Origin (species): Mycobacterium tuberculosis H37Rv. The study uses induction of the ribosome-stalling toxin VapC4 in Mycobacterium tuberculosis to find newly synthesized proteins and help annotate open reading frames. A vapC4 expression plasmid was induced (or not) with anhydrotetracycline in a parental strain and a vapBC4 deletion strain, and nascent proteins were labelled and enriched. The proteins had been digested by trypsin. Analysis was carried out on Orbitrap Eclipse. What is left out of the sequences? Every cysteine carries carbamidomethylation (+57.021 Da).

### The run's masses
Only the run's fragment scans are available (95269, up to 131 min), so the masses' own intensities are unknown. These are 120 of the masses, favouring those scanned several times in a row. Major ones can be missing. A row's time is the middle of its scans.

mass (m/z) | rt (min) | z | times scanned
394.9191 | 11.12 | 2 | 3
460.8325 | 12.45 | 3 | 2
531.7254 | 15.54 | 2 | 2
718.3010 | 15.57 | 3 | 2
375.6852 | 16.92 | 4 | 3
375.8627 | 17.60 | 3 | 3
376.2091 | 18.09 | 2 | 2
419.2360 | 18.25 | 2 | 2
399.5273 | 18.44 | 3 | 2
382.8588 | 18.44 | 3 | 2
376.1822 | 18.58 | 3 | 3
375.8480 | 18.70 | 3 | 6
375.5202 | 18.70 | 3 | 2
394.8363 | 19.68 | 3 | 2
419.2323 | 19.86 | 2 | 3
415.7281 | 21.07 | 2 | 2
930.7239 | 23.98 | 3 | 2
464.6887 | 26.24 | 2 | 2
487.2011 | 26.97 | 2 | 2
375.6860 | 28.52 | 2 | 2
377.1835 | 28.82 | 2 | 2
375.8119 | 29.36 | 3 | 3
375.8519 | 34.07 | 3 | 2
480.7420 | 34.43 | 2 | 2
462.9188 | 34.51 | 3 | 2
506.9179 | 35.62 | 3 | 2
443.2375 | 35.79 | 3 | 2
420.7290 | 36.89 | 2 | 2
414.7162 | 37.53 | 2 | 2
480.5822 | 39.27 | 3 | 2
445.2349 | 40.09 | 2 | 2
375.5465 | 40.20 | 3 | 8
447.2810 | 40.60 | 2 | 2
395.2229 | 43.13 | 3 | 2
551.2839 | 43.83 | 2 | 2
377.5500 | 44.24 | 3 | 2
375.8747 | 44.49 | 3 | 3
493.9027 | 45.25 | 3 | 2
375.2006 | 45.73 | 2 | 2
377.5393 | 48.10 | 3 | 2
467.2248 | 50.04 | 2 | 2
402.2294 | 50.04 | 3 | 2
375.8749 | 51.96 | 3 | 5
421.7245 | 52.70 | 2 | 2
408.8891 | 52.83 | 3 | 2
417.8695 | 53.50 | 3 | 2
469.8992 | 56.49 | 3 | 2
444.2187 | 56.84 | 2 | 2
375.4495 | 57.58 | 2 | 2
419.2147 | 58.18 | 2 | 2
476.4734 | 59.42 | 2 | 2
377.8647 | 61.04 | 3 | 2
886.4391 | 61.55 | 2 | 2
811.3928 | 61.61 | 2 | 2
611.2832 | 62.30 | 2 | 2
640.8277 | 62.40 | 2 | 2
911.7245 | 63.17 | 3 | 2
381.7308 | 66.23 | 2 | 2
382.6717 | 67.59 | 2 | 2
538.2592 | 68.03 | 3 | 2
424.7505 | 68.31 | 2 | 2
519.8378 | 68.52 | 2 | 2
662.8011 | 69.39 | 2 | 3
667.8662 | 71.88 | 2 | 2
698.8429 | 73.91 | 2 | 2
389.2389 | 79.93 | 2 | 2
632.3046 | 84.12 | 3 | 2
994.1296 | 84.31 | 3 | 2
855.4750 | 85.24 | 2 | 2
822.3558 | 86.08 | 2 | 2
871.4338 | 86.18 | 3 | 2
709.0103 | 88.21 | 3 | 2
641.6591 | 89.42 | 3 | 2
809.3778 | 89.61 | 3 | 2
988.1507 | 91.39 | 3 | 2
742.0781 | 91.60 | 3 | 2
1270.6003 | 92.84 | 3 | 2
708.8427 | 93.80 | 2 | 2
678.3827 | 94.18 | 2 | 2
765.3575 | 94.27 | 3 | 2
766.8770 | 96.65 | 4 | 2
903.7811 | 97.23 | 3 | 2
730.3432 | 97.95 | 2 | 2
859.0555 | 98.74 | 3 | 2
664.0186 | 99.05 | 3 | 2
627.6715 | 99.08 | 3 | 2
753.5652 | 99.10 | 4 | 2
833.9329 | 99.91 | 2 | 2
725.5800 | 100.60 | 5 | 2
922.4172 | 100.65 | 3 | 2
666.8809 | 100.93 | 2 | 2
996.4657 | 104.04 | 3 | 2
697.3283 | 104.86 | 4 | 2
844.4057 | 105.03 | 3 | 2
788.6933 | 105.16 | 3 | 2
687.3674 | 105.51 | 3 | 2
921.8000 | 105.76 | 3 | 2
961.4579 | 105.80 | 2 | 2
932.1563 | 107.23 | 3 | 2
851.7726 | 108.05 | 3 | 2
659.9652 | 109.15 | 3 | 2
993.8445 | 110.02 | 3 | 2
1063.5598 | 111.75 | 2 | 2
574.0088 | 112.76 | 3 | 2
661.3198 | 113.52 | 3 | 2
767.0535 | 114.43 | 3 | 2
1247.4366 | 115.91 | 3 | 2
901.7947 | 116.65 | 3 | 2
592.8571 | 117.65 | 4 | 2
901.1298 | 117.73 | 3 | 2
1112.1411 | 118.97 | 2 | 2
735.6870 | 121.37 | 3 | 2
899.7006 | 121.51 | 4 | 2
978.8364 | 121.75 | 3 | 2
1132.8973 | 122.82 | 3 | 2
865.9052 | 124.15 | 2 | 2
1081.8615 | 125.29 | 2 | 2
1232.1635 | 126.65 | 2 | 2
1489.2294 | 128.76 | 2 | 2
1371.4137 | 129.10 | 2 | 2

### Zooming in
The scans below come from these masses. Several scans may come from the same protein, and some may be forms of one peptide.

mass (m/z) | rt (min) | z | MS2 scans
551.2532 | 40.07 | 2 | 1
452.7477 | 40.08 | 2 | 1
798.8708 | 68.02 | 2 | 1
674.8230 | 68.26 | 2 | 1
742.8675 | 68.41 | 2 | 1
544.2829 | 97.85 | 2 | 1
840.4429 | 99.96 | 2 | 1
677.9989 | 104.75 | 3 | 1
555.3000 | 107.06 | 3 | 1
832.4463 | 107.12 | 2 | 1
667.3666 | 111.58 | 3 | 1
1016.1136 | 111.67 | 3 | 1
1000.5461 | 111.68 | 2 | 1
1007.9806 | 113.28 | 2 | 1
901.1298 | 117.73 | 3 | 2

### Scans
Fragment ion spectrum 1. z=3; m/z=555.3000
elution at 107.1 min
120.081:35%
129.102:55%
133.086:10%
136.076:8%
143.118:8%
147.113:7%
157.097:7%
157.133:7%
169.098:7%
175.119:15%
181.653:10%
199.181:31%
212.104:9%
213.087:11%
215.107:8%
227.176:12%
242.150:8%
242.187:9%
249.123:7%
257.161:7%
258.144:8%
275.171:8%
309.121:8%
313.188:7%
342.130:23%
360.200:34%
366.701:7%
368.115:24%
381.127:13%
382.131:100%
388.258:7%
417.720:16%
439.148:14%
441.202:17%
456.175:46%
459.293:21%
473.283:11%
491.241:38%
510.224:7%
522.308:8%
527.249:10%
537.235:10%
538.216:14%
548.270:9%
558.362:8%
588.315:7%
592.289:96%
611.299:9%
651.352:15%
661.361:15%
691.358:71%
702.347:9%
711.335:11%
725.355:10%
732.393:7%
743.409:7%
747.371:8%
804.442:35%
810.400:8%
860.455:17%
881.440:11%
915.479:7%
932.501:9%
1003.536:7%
Fragment assignments:
120.081 imm(F)
175.119 y1
199.181 a2
227.176 b2
258.144 internal-VTG
313.188 internal-AQL
491.241 y4
592.289 y5
661.361 b6
691.358 y6
732.393 b7
804.442 y7
860.455 b8
915.479 y8-NH3
932.501 y8
1003.536 y9
Candidates, best first:
1. IIADTFAQLVTGQMR [99%]
From: Nonaprenyl diphosphate synthase (grcC1, O06428)

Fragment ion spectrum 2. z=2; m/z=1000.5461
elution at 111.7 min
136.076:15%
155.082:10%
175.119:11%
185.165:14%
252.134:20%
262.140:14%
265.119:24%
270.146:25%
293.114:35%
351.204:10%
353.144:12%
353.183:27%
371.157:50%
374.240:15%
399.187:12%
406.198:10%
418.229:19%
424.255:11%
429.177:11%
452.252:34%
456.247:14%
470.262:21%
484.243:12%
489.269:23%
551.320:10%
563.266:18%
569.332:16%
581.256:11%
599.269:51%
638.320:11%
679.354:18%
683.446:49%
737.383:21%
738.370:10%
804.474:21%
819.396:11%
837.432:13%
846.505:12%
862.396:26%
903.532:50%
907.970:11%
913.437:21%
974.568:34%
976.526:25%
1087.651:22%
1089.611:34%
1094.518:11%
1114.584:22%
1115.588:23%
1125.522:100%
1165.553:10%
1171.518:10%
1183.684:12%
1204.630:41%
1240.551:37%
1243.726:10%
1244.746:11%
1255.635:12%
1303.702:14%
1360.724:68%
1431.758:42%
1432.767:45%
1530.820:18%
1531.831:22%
Fragment assignments:
175.119 y1
252.134 b3-H2O
270.146 b3
353.183 b4-H2O
452.252 b5-H2O
470.262 b5
551.320 b6-H2O
569.332 b6
804.474 y8
976.526 y10
1089.611 y11
1204.630 y12
1303.702 y13
1360.724 y14
1431.758 y15
1432.767 y15 isotope
1530.820 y16
1531.831 y16 isotope
Candidates, best first:
1. TPATVVAGVDLGDAVFAAAVR [99%]
From: Nonaprenyl diphosphate synthase (grcC1, O06428)

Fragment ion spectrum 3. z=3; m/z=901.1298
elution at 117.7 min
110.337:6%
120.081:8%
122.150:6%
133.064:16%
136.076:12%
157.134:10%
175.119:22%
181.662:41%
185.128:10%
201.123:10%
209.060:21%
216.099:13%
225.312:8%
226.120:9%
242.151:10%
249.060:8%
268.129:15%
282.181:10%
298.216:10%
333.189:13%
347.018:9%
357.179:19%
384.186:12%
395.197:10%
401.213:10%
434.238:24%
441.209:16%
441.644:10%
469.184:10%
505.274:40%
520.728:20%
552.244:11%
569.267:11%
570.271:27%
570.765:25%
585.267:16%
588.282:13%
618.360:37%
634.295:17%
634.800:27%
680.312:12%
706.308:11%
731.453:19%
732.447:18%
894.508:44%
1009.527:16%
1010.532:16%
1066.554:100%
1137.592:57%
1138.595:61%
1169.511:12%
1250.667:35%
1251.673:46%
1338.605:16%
Fragment assignments:
136.076 imm(Y)
157.134 internal-AI-CO
175.119 y1
185.128 internal-AI
226.120 b3
242.151 internal-LAG
333.189 y3
357.179 internal-LAGD
384.186 b5
434.238 y4
441.209 internal-PSANA
505.274 y5
552.244 b7-NH3
569.267 b7
618.360 y6
680.312 b8-NH3
731.453 y7
894.508 y8
1009.527 y9
1010.532 y9 isotope
1066.554 y10
1137.592 y11
1138.595 y11 isotope
1250.667 y12
1251.673 y12 isotope
1338.605 b14
Candidates, best first:
1. GAPSANAQWGNNVAILAGDYLLATASR [99%]
From: Nonaprenyl diphosphate synthase (grcC1, O06428)

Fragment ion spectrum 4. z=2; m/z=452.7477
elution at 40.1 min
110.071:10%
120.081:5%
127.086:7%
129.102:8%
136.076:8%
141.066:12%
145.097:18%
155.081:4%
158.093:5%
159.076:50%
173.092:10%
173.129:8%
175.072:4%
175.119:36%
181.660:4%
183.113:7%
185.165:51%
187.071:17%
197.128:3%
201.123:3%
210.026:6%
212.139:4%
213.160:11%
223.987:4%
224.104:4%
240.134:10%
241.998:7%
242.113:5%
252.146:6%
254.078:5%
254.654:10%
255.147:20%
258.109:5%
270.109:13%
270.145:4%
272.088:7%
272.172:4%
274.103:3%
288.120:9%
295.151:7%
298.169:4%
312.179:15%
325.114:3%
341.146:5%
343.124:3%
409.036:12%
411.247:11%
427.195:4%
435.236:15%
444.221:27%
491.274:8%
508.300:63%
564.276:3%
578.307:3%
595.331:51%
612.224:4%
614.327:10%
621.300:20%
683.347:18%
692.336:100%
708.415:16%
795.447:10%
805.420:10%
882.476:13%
Fragment assignments:
136.076 imm(Y)
158.093 y1-NH3
175.119 y1
185.165 a2
213.160 b2
255.147 y2-NH3
258.109 internal-AGE
272.172 y2
435.236 y3
564.276 y4
621.300 y5
692.336 y6
805.420 y7
Candidates, best first:
1. VIAGEYPR [99%]
From: Conserved protein (Rv1977, O53978)
Likely also present: DATADSSLSPVHR, 3+, precursor 452.56. Ions: b2 187.071, b3 288.120, y2 312.179, y3 411.247, y4 508.300, y5 595.331, y6 708.415, y7 795.447, y8 882.476

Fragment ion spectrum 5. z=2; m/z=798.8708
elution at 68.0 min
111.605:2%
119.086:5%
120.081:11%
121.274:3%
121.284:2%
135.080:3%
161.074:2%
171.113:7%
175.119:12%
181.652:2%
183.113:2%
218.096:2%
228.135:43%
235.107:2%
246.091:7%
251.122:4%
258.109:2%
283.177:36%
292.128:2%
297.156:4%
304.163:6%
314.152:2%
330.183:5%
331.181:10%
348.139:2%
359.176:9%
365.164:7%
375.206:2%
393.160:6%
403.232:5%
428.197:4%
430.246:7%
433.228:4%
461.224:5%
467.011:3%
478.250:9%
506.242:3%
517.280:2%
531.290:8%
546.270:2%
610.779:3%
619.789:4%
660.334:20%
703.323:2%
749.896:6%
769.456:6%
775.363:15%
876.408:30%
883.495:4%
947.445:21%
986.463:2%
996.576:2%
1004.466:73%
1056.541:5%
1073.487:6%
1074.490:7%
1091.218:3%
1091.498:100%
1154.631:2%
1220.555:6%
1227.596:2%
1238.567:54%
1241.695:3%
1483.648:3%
Fragment assignments:
120.081 imm(F)
171.113 b2
175.119 y1
228.135 b3
235.107 internal-FS
246.091 internal-GGM
258.109 internal-EQ
292.128 internal-FSG
304.163 y2
331.181 a4
359.176 b4
393.160 internal-GGMF
403.232 y3
478.250 a5
506.242 b5
531.290 y4
610.779 y11-H2O 2+
619.789 y11 2+
660.334 y5
703.323 b8-H2O
775.363 y6
876.408 y7
947.445 y8
986.463 y9-H2O
1004.466 y9
1073.487 y10-H2O
1074.490 y10-H2O isotope
1091.498 y10
1220.555 y11-H2O
1238.567 y11
1483.648 y14
Candidates, best first:
1. LGGMFSGATDEQVER [99%]
From: Nonaprenyl diphosphate synthase (grcC1, O06428)

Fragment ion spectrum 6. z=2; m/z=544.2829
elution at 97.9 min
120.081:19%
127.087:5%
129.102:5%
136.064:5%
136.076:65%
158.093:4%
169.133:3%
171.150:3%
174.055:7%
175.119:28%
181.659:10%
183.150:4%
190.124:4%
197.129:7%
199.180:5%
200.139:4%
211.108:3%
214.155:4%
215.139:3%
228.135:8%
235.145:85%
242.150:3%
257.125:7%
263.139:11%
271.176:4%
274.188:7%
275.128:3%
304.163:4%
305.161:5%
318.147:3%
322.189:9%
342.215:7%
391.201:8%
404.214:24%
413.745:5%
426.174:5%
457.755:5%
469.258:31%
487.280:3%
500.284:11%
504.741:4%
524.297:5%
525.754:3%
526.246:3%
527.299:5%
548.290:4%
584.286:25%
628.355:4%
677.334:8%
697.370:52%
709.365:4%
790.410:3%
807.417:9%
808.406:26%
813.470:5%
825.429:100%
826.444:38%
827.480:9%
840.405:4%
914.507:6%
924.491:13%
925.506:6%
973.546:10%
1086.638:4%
Fragment assignments:
120.081 imm(F)
136.076 imm(Y)
158.093 y1-NH3
175.119 y1
200.139 internal-VQ-CO
214.155 internal-QL-CO
228.135 internal-VQ
235.145 a2
242.150 internal-QL
263.139 b2
305.161 y2-NH3
322.189 y2
391.201 b3
404.214 y6-H2O 2+
469.258 y3
584.286 y4
697.370 y5
807.417 y6-H2O
808.406 y6-NH3
825.429 y6
924.491 y7
Candidates, best first:
1. YVQLDFFR [99%]
From: UPF0336 protein Rv0637 (Rv0637, P9WFJ9)

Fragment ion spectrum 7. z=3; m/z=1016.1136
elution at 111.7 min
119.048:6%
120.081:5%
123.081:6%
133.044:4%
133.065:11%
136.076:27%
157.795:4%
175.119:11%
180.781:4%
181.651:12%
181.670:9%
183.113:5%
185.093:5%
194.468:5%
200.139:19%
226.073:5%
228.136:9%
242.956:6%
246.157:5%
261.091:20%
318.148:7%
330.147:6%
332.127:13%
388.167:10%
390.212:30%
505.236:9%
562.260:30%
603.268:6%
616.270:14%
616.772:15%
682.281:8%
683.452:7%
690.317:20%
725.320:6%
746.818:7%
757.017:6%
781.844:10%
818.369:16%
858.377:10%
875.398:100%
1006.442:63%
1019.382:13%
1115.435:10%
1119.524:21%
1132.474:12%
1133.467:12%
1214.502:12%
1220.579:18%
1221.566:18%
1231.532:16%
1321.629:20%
Fragment assignments:
133.044 imm(C(cam))
136.076 imm(Y)
175.119 y1
200.139 a2
228.136 b2
246.157 y2
261.091 internal-ME
332.127 internal-MEA
388.167 b3
390.212 y4
505.236 y5
562.260 y6
603.268 b5
690.317 y7
818.369 y8
858.377 y9-NH3
875.398 y9
1006.442 y10
1019.382 b9
1115.435 b10-NH3
1119.524 y11
1132.474 b10
1214.502 b11-NH3
1220.579 y12
1231.532 b11
1321.629 y13
Candidates, best first:
1. NLCTNDDGELVMEAYTTLMGQQGDGSAR [99%]
From: UPF0336 protein Rv0637 (Rv0637, P9WFJ9)

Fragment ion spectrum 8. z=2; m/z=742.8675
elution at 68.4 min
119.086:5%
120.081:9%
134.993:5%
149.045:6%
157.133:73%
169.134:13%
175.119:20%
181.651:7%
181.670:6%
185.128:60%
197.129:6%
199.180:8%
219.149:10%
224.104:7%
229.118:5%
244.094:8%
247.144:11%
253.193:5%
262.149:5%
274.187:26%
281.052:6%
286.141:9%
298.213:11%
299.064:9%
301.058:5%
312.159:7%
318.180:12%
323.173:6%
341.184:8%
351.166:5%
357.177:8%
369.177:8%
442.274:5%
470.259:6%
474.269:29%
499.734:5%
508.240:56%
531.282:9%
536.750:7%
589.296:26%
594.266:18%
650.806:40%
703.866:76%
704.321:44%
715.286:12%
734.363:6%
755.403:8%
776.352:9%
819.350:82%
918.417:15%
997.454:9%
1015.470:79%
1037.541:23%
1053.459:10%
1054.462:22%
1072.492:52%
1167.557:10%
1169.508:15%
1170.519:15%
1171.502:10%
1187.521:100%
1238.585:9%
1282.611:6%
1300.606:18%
Fragment assignments:
157.133 a2
169.134 internal-PV-CO
175.119 y1
185.128 b2
197.129 internal-PV
229.118 internal-LN(+0.98)
274.187 y2
286.141 internal-LN(+0.98)G
298.213 b3
369.177 internal-N(+0.98)GPV
470.259 b5
474.269 y4
508.240 y9 2+
536.750 y10 2+
589.296 y5
594.266 y11 2+
650.806 y12 2+
704.321 y6
819.350 y7
918.417 y8
997.454 y9-H2O
1015.470 y9
1072.492 y10
1169.508 y11-H2O
1170.519 y11-H2O isotope
1187.521 y11
1300.606 y12
Candidates, best first:
1. ALLN(+0.98)GPVDDDAEVR [99%]
From: Nonaprenyl diphosphate synthase (grcC1, O06428)

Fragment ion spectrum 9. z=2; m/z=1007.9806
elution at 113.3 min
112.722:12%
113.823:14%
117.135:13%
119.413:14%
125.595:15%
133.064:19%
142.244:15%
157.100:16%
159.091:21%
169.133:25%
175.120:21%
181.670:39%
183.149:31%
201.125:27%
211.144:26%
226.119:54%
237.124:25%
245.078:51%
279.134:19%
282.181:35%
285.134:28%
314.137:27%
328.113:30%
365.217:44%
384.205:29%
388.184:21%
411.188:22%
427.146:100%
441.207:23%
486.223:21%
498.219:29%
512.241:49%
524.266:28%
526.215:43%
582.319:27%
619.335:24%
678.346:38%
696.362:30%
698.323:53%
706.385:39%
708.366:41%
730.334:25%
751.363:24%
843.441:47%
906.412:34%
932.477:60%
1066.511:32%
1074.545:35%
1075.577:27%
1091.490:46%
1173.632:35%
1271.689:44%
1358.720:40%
Fragment assignments:
427.146 b4
498.219 a5
526.215 b5
706.385 y7
843.441 y8
906.412 b17 2+
1271.689 y12
1358.720 y13
Candidates, best first:
1. (-17.03)-QADEVMSDSLLHLFNAGGK [90%]
From: Nonaprenyl diphosphate synthase (grcC1, O06428)

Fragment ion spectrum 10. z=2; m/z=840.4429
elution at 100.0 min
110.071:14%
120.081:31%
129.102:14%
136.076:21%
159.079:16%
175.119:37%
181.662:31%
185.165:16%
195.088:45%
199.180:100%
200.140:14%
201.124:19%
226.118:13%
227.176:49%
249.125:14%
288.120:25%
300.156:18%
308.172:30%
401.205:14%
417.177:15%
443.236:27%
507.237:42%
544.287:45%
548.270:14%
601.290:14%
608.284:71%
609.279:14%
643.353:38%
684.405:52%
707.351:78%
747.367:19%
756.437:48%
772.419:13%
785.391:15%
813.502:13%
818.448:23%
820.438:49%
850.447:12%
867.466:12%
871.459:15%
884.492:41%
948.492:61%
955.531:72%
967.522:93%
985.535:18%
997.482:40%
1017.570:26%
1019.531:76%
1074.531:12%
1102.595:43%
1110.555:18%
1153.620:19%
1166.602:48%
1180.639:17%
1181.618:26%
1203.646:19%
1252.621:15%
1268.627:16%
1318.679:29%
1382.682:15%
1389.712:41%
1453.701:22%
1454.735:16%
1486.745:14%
Relative to scan 1, the neutral mass is about 15.99 Da heavier. Shared peaks include scan 1's b2 and y1. Shifted by that mass: that scan's y4 to 507.237, y5 to 608.284, y6 to 707.351, y7 to 820.438, y8 to 948.492.
Fragment assignments:
120.081 imm(F)
175.119 y1
199.180 a2
201.124 internal-VT
227.176 b2
249.125 internal-TF
288.120 internal-ADT
300.156 internal-IAD
401.205 internal-IADT
443.236 y4-CH4SO
507.237 y4
544.287 y5-CH4SO
608.284 y5
643.353 b6-H2O
707.351 y6
756.437 y7-CH4SO
820.438 y7
884.492 y8-CH4SO
948.492 y8
955.531 b9-H2O
1019.531 y9
1102.595 y10-CH4SO
1166.602 y10
1203.646 y11-CH4SO
1318.679 y12-CH4SO
1382.682 y12
1389.712 y13-CH4SO
1453.701 y13
Candidates, best first:
1. IIADTFAQLVTGQM(+15.99)R [99%]
From: Nonaprenyl diphosphate synthase (grcC1, O06428)

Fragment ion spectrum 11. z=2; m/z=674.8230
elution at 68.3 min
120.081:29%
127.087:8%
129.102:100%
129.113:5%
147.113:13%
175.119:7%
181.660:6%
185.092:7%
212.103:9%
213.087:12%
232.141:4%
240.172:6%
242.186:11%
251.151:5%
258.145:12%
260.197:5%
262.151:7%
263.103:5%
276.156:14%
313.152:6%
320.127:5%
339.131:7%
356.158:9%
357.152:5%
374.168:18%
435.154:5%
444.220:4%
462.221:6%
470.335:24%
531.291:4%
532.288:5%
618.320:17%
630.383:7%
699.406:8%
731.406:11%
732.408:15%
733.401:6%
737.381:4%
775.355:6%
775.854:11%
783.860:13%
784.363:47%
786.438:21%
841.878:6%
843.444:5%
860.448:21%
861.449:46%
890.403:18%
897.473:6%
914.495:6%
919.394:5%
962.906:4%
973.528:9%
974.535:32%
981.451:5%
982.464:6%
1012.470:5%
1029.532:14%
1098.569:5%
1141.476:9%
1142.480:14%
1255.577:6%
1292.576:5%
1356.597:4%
Fragment assignments:
120.081 imm(F)
129.102 y1-H2O
147.113 y1
242.186 y2-H2O
260.197 y2
320.127 b3
435.154 b4
470.335 y4
699.406 y6
786.438 y7
897.473 y8-NH3
914.495 y8
1029.532 y9
Candidates, best first:
1. DGFDQSNDPLIK [99%]
From: Conserved protein (Rv1977, O53978)

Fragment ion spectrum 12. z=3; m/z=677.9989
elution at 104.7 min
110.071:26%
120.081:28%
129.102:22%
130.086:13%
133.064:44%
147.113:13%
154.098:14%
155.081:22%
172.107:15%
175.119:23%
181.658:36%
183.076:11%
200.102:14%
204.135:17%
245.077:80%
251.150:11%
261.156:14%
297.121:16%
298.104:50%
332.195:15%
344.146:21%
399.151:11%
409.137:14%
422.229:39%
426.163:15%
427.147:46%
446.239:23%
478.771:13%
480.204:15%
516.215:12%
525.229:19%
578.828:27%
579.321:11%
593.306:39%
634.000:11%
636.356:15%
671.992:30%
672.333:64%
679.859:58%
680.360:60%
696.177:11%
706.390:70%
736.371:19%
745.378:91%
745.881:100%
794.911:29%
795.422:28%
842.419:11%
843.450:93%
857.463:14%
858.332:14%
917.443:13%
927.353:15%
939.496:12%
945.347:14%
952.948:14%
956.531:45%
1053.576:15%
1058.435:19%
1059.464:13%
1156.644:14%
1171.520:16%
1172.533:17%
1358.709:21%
Compared with scan 9, the neutral mass is about 17.03 Da heavier. Shared peaks include scan 9's y7, y8 and y13.
Fragment assignments:
110.071 imm(H)
120.081 imm(F)
129.102 y1-H2O
130.086 y1-NH3
147.113 y1
172.107 a2
183.076 b2-NH3
200.102 b2
204.135 y2
245.077 internal-DE
251.150 internal-LH
261.156 y3
297.121 b3-H2O
298.104 b3-NH3
332.195 y4
344.146 internal-DEV
422.229 y8 2+
426.163 b4-H2O
427.147 b4-NH3
446.239 y5
478.771 y9 2+
525.229 b5-H2O
578.828 y11 2+
593.306 y6
671.992 prec-H2O 3+
679.859 y13 2+
680.360 y13 2+ isotope
706.390 y7
736.371 y14-H2O 2+
745.378 y14 2+
745.881 y14 2+ isotope
794.911 y15 2+
843.450 y8
858.332 b8-H2O
956.531 y9
1156.644 y11
1358.709 y13
Candidates, best first:
1. QADEVMSDSLLHLFNAGGK [99%]
From: Nonaprenyl diphosphate synthase (grcC1, O06428)

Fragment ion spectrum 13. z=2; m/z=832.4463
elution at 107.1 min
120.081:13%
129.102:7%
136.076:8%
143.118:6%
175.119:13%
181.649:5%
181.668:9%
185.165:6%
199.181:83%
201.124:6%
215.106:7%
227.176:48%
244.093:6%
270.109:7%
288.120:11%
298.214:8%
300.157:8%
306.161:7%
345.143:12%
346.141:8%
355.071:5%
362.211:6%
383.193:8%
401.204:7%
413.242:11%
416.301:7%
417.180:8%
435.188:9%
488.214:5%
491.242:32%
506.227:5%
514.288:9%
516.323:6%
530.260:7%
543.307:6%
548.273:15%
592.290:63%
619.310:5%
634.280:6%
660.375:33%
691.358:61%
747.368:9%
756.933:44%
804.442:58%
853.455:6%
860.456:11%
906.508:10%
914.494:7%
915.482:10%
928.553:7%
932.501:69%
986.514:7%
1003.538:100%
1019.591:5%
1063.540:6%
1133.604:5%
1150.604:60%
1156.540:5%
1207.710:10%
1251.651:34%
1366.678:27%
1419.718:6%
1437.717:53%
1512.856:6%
The same neutral mass as scan 1, at another charge and at about the same time. Shared peaks include that scan's b8, y1, y4, y5, y6, y7, y8 and y9.
Fragment assignments:
120.081 imm(F)
175.119 y1
199.181 a2
201.124 internal-VT
227.176 b2
270.109 internal-ADT-H2O
288.120 internal-ADT
298.214 b3
300.157 internal-IAD
306.161 y2
401.204 internal-IADT
413.242 b4
435.188 internal-ADTF
491.242 y4
514.288 b5
592.290 y5
691.358 y6
804.442 y7
860.456 b8
914.494 y8-H2O
915.482 y8-NH3
932.501 y8
986.514 y9-NH3
1003.538 y9
1150.604 y10
1251.651 y11
1366.678 y12
1419.718 y13-H2O
1437.717 y13
Candidates, best first:
1. IIADTFAQLVTGQMR [99%]
From: Nonaprenyl diphosphate synthase (grcC1, O06428)

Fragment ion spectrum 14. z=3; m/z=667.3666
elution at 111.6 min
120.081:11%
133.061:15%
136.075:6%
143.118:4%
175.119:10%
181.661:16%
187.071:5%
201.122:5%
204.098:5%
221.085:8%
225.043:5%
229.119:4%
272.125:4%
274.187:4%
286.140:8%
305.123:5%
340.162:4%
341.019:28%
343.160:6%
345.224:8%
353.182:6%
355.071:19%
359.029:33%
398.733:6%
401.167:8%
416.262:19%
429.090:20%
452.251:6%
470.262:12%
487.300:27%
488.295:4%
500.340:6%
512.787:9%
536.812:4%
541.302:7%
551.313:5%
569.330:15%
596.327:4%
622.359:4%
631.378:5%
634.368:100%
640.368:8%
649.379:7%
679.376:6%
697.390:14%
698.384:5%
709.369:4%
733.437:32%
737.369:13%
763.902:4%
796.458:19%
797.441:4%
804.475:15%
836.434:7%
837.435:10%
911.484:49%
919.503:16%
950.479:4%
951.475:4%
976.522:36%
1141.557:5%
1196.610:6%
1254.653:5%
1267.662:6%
Same neutral mass as scan 2, at another charge and at about the same time. Shared peaks include scan 2's b5, b6, y1, y8 and y10.
Fragment assignments:
120.081 imm(F)
175.119 y1
187.071 internal-DA
201.122 internal-TV
229.119 internal-DL
272.125 internal-GVD
274.187 y2
286.140 internal-DLG
343.160 internal-AGVD
345.224 y3
353.182 b4-H2O
401.167 internal-DLGD
416.262 y4
452.251 b5-H2O
470.262 b5
487.300 y5
569.330 b6
622.359 b7-H2O
634.368 y6
640.368 b7
679.376 b8-H2O
697.390 b8
733.437 y7
796.458 b9
804.475 y8
911.484 b10
919.503 y9
976.522 y10
1196.610 b13
1267.662 b14
Candidates, best first:
1. TPATVVAGVDLGDAVFAAAVR [98%]
From: Nonaprenyl diphosphate synthase (grcC1, O06428)

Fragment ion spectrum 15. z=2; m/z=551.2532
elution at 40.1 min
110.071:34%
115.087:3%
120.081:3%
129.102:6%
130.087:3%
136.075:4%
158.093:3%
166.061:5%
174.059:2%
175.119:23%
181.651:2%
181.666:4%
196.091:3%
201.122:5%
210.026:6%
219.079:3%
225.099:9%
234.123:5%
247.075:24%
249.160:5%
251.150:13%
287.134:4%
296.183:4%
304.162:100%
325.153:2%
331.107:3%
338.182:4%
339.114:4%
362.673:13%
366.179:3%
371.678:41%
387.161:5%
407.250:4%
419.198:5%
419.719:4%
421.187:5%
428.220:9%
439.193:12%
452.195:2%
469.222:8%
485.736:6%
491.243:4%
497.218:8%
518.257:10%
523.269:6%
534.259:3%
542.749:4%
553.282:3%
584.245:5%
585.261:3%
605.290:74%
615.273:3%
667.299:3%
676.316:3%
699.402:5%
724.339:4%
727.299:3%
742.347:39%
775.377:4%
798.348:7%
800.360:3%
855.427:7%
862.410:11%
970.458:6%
Fragment assignments:
110.071 imm(H)
158.093 y1-NH3
175.119 y1
219.079 a2
225.099 internal-HS
247.075 b2
251.150 internal-IH
287.134 y2-NH3
304.162 y2
338.182 internal-IHS
362.673 y6-H2O 2+
366.179 internal-DIH
371.678 y6 2+
428.220 y7 2+
439.193 internal-HSVD
469.222 a4
485.736 y8 2+
497.218 b4
518.257 y4
584.245 b5
605.290 y5
724.339 y6-H2O
742.347 y6
798.348 b7
855.427 y7
970.458 y8
Candidates, best first:
1. MDIHSVDER [99%]
From: UPF0336 protein Rv0637 (Rv0637, P9WFJ9)

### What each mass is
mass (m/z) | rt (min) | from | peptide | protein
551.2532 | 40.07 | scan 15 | MDIHSVDER | Rv0637
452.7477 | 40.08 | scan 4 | VIAGEYPR | Conserved protein (O53978)
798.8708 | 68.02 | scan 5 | LGGMFSGATDEQVER | grcC1
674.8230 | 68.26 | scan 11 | DGFDQSNDPLIK | Conserved protein (O53978)
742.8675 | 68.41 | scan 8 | ALLN(+0.98)GPVDDDAEVR | grcC1
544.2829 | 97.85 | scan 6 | YVQLDFFR | Rv0637
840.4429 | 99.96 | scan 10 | IIADTFAQLVTGQM(+15.99)R | grcC1
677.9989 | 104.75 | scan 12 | QADEVMSDSLLHLFNAGGK | grcC1
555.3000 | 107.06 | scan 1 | IIADTFAQLVTGQMR | grcC1
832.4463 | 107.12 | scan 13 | IIADTFAQLVTGQMR | grcC1
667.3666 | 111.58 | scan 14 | TPATVVAGVDLGDAVFAAAVR | grcC1
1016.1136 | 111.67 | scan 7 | NLCTNDDGELVMEAYTTLMGQQGDGSAR | Rv0637
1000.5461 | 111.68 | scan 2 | TPATVVAGVDLGDAVFAAAVR | grcC1
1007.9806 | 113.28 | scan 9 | (-17.03)-QADEVMSDSLLHLFNAGGK | grcC1
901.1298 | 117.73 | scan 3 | GAPSANAQWGNNVAILAGDYLLATASR | grcC1

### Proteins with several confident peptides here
- Scans 1, 2, 3, 5, 8, 9, 10, 12, 13 and 14: 6 peptides of Nonaprenyl diphosphate synthase (grcC1, O06428). These scans cover residues 3-23, 39-57, 108-134, 146-160, 193-207 and 268-281 of its 335 residues.
- Scans 4 and 11: 2 peptides of Conserved protein (Rv1977, O53978). These scans cover residues 272-279 and 301-312 of its 348 residues.
- Scans 6, 7 and 15: 3 peptides of UPF0336 protein Rv0637 (Rv0637, P9WFJ9). These scans cover residues 66-73, 107-115 and 125-152 of its 166 residues.